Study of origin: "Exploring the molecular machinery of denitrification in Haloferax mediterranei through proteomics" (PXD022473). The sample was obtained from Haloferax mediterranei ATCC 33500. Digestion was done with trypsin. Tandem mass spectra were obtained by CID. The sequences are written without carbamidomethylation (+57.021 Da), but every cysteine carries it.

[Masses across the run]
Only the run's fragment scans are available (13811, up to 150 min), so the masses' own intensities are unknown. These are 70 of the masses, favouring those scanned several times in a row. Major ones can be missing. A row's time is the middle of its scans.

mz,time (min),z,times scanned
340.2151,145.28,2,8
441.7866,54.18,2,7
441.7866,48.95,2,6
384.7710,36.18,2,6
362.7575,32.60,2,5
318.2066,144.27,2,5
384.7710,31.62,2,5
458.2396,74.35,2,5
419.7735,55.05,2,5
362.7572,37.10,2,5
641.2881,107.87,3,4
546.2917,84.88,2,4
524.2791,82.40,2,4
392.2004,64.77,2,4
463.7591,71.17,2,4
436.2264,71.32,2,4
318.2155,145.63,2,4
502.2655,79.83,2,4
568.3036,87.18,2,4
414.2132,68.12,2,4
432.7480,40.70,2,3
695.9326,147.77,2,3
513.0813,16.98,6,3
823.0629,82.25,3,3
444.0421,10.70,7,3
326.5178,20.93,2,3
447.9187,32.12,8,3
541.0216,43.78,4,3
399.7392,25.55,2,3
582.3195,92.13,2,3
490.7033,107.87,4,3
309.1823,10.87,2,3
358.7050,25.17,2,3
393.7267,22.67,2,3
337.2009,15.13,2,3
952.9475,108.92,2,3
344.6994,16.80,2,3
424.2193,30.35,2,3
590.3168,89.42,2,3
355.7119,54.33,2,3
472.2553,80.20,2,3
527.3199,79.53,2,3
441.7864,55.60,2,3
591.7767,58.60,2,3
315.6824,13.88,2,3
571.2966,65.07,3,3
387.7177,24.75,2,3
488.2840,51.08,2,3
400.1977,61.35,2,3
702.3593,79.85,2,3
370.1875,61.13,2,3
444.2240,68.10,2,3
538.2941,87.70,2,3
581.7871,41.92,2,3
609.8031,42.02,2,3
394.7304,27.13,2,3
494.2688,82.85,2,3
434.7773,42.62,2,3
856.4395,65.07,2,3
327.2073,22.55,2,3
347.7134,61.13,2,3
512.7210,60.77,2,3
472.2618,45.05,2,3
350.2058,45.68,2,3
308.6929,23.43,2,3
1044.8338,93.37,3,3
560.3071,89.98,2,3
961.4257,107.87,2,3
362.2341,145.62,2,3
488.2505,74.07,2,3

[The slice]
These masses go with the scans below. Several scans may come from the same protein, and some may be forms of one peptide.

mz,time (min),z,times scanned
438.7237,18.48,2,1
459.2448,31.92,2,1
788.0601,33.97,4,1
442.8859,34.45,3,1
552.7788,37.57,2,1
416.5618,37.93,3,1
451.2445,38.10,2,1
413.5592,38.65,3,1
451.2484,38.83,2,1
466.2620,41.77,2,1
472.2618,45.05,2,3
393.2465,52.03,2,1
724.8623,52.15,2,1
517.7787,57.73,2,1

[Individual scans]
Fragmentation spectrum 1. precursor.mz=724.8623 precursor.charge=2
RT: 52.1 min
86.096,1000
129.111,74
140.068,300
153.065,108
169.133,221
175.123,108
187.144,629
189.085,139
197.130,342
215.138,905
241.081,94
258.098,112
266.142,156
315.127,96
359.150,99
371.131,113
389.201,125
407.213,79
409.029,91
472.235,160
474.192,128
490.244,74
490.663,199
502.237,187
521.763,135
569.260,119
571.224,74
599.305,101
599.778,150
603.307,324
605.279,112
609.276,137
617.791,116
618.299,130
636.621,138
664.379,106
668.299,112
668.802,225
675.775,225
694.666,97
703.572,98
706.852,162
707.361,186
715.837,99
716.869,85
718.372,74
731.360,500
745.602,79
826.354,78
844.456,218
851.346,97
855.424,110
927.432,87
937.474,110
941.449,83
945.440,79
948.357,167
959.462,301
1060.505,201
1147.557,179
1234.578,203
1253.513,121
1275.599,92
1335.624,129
Matched peaks:
y5: 603.307
y6: 731.360
y7: 844.456
y8: 959.462
y9: 1060.505
y10: 1147.557
y11: 1234.578
y11(2+): 617.791
y12: 1335.624
b2: 215.138
b4: 389.201
b5: 490.244
b6: 605.279
b7: 718.372
y8-18: 941.449
y9-18(2+): 521.763
y11-17(2+): 609.276
b2-18: 197.130
b5-18: 472.235
a2: 187.144
TS internal: 189.085
Imm-L/I: 86.096
y11(2+) iso1: 618.299
Sequence: ITSSTDLQEALDR
ID confidence: confident, 99%

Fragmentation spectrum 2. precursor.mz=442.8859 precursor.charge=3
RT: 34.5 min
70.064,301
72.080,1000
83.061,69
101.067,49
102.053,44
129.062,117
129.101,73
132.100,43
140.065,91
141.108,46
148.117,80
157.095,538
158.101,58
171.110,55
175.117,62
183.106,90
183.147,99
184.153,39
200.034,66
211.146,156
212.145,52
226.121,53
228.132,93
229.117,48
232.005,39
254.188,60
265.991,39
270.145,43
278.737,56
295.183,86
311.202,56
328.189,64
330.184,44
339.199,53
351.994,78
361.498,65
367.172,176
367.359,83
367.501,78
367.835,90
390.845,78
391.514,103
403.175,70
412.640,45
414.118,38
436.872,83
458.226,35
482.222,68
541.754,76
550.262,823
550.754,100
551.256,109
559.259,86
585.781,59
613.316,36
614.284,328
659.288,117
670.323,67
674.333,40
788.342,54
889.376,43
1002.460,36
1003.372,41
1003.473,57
Matched peaks:
y1: 175.117
y5: 659.288
y6: 788.342
y7: 889.376
y8: 1002.460
y9(2+): 550.262
y9(3+): 367.172
y10(2+): 585.781
y11(2+): 614.284
b2: 157.095
b3: 228.132
y9-17(2+): 541.754
a2: 129.101
p-18(3+): 436.872
GAPI internal: 339.199
Imm-P: 70.064
Imm-V: 72.080
Imm-E: 102.053
Sequence: VGAPITETMHDR
ID confidence: confident, 99%

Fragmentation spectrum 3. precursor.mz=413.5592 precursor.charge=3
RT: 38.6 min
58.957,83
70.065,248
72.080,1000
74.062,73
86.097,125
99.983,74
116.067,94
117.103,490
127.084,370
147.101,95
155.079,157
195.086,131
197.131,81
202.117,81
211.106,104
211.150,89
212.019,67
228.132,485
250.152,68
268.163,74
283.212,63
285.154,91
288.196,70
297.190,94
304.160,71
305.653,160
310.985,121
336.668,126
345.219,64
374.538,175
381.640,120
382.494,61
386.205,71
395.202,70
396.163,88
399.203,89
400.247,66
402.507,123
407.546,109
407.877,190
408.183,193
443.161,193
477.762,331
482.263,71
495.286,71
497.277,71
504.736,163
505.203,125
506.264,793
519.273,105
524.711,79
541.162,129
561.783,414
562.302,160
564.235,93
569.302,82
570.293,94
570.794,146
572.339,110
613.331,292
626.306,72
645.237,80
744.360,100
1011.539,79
Matched peaks:
y5: 613.331
y8(2+): 477.762
y9: 1011.539
y9(2+): 506.264
y10(2+): 570.293
b2: 228.132
b3: 285.154
b5: 495.286
b9(2+): 482.263
y9-18(2+): 497.277
y10-17(2+): 561.783
b2-17: 211.106
p-18(3+): 407.546
p-17(3+): 407.877
GPL internal: 268.163
GPLM internal: 399.203
Imm-P: 70.065
Imm-V: 72.080
Imm-L/I: 86.097
Sequence: VQGPLMTVHTR
ID confidence: confident, 99%

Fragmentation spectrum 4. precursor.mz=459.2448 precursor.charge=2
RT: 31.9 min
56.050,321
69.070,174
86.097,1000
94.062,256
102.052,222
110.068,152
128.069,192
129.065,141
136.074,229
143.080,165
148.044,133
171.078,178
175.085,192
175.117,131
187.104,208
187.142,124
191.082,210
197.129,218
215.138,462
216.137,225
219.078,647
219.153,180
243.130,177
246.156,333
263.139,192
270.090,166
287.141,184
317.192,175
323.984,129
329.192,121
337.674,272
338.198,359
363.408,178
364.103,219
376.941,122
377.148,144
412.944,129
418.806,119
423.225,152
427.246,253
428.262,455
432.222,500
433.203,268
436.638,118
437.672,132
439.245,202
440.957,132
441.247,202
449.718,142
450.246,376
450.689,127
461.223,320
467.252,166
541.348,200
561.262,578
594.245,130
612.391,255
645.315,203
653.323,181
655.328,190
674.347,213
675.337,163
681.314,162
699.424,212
Matched peaks:
y1: 175.117
y4: 428.262
y5: 541.348
y6: 612.391
y7: 699.424
b2: 219.078
b4: 377.148
a2: 191.082
p-64(2+): 427.246
p-18(2+): 450.246
Imm-L/I: 86.097
Sequence: M[+15.9949]ASALGVPR
ID confidence: confident, 98%
Likely co-fragmented peptide: ELLEDAAR [z=2] - y2 246.156, y3 317.192, y4 432.222, y5 561.262, y6 674.347

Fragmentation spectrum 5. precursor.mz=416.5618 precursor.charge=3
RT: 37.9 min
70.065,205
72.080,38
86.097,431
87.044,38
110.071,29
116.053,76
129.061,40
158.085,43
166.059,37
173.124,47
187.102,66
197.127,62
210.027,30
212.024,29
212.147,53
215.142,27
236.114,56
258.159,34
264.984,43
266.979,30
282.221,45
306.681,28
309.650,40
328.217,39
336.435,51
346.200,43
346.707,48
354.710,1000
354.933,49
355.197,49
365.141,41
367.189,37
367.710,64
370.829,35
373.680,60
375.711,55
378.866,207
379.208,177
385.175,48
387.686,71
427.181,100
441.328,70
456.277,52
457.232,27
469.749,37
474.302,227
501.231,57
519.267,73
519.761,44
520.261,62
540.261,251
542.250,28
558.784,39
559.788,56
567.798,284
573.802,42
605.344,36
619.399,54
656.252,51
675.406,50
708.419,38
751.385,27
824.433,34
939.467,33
Matched peaks:
y4: 474.302
y6: 708.419
y6(2+): 354.710
y9(2+): 519.267
y10(2+): 567.798
y10(3+): 378.866
b5: 540.261
b7(2+): 387.686
y6-17(2+): 346.200
y10-18(2+): 558.784
a3: 282.221
PV internal: 197.127
PVDD internal: 427.181
Imm-P: 70.065
Imm-V: 72.080
Imm-L/I: 86.097
Imm-H: 110.071
Sequence: LPVDDPHTVVR
ID confidence: fairly confident, 85%

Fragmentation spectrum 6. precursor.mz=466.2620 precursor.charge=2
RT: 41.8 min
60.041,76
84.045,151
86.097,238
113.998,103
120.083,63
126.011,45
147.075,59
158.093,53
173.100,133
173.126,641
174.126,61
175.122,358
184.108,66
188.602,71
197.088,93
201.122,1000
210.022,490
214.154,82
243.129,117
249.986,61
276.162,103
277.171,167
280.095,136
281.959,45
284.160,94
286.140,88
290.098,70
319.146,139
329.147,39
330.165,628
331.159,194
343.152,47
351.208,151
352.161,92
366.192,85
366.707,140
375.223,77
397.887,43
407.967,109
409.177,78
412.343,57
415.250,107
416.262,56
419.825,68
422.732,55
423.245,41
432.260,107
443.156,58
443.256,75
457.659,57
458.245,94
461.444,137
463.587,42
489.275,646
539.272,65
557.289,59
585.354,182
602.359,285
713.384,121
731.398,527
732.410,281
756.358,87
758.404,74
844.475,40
Matched peaks:
y1: 175.122
y2: 276.162
y4: 432.260
y5: 489.275
y6: 602.359
y7: 731.398
y8: 844.475
b2: 201.122
b3: 330.165
b4: 443.256
b6: 557.289
y1-17: 158.093
y7-18: 713.384
b6-18: 539.272
a2: 173.126
a4: 415.250
Imm-E-18: 84.045
Imm-L/I: 86.097
Sequence: SLELGGVTR
ID confidence: confident, 99%

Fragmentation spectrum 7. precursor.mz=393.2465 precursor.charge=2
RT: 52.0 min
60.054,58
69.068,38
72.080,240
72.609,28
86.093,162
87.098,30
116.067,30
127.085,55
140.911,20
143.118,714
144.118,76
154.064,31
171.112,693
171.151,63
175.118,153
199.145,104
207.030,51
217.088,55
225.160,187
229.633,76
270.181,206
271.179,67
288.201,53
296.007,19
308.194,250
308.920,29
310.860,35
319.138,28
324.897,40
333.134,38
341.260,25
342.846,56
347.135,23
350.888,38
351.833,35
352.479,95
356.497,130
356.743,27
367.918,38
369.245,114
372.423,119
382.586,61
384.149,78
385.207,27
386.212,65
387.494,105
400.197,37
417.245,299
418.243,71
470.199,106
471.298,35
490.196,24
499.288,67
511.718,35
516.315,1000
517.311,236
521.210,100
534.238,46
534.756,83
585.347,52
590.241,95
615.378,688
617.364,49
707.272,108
Matched peaks:
y1: 175.118
y2: 288.201
y3: 417.245
y4: 516.315
y5: 615.378
y5(2+): 308.194
b2: 171.112
b3: 270.181
b4: 369.245
y2-17: 271.179
y4-17: 499.288
a2: 143.118
VV internal: 199.145
Imm-V: 72.080
Imm-L/I: 86.093
Sequence: GLVVELR
ID confidence: confident, 98%

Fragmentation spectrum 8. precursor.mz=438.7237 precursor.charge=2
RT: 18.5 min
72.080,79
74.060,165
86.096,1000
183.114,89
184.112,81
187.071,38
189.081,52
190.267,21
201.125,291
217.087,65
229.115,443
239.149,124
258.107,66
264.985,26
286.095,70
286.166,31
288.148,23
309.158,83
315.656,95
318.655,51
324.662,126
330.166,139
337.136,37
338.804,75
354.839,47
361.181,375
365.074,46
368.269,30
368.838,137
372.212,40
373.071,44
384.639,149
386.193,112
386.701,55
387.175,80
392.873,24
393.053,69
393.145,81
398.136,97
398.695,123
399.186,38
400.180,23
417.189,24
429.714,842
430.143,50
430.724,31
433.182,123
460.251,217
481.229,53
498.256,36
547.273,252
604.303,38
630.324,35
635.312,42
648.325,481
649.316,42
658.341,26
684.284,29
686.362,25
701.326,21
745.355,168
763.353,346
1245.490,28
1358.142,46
Matched peaks:
y3: 361.181
y4: 460.251
y5: 547.273
y6: 648.325
y6(2+): 324.662
y7: 763.353
b2: 229.115
b3: 330.166
b4: 417.189
y6-18: 630.324
y6-18(2+): 315.656
y7-18: 745.355
b4-18: 399.186
b5-18: 498.256
a2: 201.125
p-18(2+): 429.714
GE internal: 187.071
Imm-V: 72.080
Imm-T: 74.060
Imm-L/I: 86.096
Sequence: LDTSVGER
ID confidence: confident, 99%

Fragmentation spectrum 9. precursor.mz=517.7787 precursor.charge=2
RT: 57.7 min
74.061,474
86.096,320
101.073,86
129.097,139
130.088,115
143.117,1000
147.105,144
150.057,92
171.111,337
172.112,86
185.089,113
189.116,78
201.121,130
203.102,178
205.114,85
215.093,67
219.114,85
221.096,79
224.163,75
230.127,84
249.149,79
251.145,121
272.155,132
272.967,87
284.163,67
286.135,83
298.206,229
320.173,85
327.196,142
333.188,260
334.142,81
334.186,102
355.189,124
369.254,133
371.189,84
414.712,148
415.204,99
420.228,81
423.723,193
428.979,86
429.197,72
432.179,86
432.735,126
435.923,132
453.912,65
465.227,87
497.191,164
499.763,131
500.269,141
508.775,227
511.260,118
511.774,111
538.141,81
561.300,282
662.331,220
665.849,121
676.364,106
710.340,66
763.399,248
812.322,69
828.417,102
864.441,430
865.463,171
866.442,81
Matched peaks: none made
Sequence: unidentified

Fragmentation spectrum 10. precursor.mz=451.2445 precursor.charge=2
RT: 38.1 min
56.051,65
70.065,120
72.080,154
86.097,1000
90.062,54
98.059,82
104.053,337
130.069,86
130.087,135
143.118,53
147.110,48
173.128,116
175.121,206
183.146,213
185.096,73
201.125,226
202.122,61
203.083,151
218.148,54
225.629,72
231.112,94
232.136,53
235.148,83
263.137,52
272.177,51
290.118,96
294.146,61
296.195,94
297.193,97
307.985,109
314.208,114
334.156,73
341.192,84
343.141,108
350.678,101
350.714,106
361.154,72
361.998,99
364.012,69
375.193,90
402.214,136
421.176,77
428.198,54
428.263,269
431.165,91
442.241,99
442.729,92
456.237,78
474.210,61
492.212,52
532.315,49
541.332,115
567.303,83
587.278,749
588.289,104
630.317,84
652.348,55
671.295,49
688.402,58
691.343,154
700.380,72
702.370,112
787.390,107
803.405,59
Compared with scan 4, the neutral mass is about 16.00 Da lighter. The peaks in common include that scan's y1 and y4. Moved by the same mass: that scan's b2 to 203.083, b4 to 361.154.
Matched peaks:
y1: 175.121
y4: 428.263
b2: 203.083
b3: 290.118
b4: 361.154
b7: 630.317
b4-18: 343.141
p-18(2+): 442.241
p-17(2+): 442.729
Imm-P: 70.065
Imm-V: 72.080
Imm-L/I: 86.097
Imm-M: 104.053
Sequence: MASALGVPR
ID confidence: leaning, 75%
Could also be: ISIPDAER picked at isotope +1 - doubtful, 5%
More than one sequence is compatible with the scan.

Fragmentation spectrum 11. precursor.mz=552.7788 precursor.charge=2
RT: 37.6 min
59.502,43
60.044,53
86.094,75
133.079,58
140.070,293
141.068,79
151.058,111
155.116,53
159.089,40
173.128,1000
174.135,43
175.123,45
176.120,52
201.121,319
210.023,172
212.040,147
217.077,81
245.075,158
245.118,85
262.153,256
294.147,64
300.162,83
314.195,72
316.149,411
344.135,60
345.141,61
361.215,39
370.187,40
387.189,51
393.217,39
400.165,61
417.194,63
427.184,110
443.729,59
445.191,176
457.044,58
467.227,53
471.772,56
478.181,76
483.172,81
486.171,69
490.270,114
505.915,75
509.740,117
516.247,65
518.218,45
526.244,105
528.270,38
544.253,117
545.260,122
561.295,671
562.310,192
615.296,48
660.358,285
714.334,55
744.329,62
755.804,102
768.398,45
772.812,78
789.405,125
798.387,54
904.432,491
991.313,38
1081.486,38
Matched peaks:
y2: 262.153
y3: 361.215
y4: 490.270
y5: 561.295
y6: 660.358
y7: 789.405
y8: 904.432
b2: 201.121
b3: 316.149
b4: 445.191
b5: 544.253
b6: 615.296
b7: 744.329
b4-18: 427.184
b5-18: 526.244
a1: 60.044
a2: 173.128
a4: 417.194
DE internal: 245.075
Imm-L/I: 86.094
Sequence: SLDEVAEVSR
ID confidence: confident, 99%

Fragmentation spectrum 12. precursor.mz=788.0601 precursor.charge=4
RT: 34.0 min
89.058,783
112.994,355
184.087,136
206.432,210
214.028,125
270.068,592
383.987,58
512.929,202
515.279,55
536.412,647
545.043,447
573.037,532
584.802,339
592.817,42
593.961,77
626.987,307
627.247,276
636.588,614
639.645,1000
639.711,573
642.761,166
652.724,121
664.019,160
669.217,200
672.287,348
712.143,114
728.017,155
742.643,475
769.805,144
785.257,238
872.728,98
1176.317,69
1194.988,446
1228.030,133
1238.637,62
Matched peaks: none made
Sequence: none found

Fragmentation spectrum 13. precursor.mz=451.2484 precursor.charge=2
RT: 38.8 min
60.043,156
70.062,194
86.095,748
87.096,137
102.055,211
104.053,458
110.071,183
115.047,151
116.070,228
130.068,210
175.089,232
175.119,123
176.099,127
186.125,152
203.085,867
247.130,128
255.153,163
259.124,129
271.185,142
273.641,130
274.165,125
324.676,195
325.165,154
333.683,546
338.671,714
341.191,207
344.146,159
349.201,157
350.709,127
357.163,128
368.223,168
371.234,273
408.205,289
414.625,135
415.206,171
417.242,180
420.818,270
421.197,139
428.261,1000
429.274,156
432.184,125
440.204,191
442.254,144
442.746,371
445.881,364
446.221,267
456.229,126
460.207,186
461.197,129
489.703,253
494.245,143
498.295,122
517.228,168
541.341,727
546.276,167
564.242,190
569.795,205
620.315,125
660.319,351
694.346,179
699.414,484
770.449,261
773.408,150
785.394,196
Relative to scan 4, this peptide measures about 15.99 Da lighter. Recurring here: scan 4's y1, y4, y5 and y7. Shifted by that mass: scan 4's b2 to 203.085.
Matched peaks:
y1: 175.119
y3: 371.234
y4: 428.261
y5: 541.341
y7: 699.414
y8: 770.449
b2: 203.085
b5-18: 456.229
a2: 175.089
Imm-S: 60.043
Imm-L/I: 86.095
Imm-M: 104.053
Sequence: MASALGVPR
ID confidence: confident, 99%

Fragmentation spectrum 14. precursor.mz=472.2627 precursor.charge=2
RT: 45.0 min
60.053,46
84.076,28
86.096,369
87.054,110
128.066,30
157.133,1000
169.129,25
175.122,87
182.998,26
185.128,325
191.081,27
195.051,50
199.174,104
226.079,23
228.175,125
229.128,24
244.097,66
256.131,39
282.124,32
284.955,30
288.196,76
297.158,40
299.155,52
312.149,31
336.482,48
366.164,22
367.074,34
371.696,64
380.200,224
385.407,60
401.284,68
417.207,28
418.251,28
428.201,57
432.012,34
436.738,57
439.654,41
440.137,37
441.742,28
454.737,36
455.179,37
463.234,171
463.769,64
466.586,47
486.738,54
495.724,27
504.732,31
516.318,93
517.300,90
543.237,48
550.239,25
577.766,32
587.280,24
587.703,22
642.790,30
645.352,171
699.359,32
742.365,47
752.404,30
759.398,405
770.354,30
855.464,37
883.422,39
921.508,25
Matched peaks:
y1: 175.122
y2: 288.196
y3: 401.284
y4: 516.318
y5: 645.352
y6: 759.398
y6(2+): 380.200
y7(2+): 436.738
b2: 185.128
b5: 543.237
y6-17: 742.365
y6-17(2+): 371.696
y7-17: 855.464
a2: 157.133
Imm-L/I: 86.096
Imm-N: 87.054
Sequence: ALNEDLIR
ID confidence: confident, 99%

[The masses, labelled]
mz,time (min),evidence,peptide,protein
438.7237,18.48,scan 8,LDTSVGER,Membrane-associated Zn-dependent protease (I3R5Y8)
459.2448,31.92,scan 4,M[+15.9949]ASALGVPR,tfb5
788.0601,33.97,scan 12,unassigned,-
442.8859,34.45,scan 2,VGAPITETMHDR,tfb5
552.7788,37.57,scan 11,SLDEVAEVSR,tfb5
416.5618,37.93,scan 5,LPVDDPHTVVR,Membrane-associated Zn-dependent protease (I3R5Y8)
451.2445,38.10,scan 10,MASALGVPR (uncertain),"tfb5, if the peptide is right"
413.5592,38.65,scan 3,VQGPLMTVHTR,Membrane-associated Zn-dependent protease (I3R5Y8)
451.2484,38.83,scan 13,MASALGVPR,tfb5
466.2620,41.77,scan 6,SLELGGVTR,Membrane protein (I3R422)
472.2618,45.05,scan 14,ALNEDLIR,tfb5
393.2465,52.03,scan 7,GLVVELR,Membrane protein (I3R422)
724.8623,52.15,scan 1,ITSSTDLQEALDR,Membrane-associated Zn-dependent protease (I3R5Y8)
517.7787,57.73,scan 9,unassigned,-

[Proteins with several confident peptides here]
- Scans 1, 3, 5 and 8: 4 peptides of Membrane-associated Zn-dependent protease (HFX_1952, I3R5Y8). These scans cover residues 33-43, 330-337, 374-386 and 561-571 of its 597 residues.
- Scans 2, 4, 11, 13 and 14: 4 peptides of Transcription initiation factor IIB (tfb5, I3R4T9). These scans cover residues 74-85, 141-149, 162-169 and 193-202 of its 316 residues. Scan 10 may belong here too.
- Scans 6 and 7: 2 peptides of Membrane protein (HFX_1269, I3R422). These scans cover residues 207-213 and 250-258 of its 598 residues.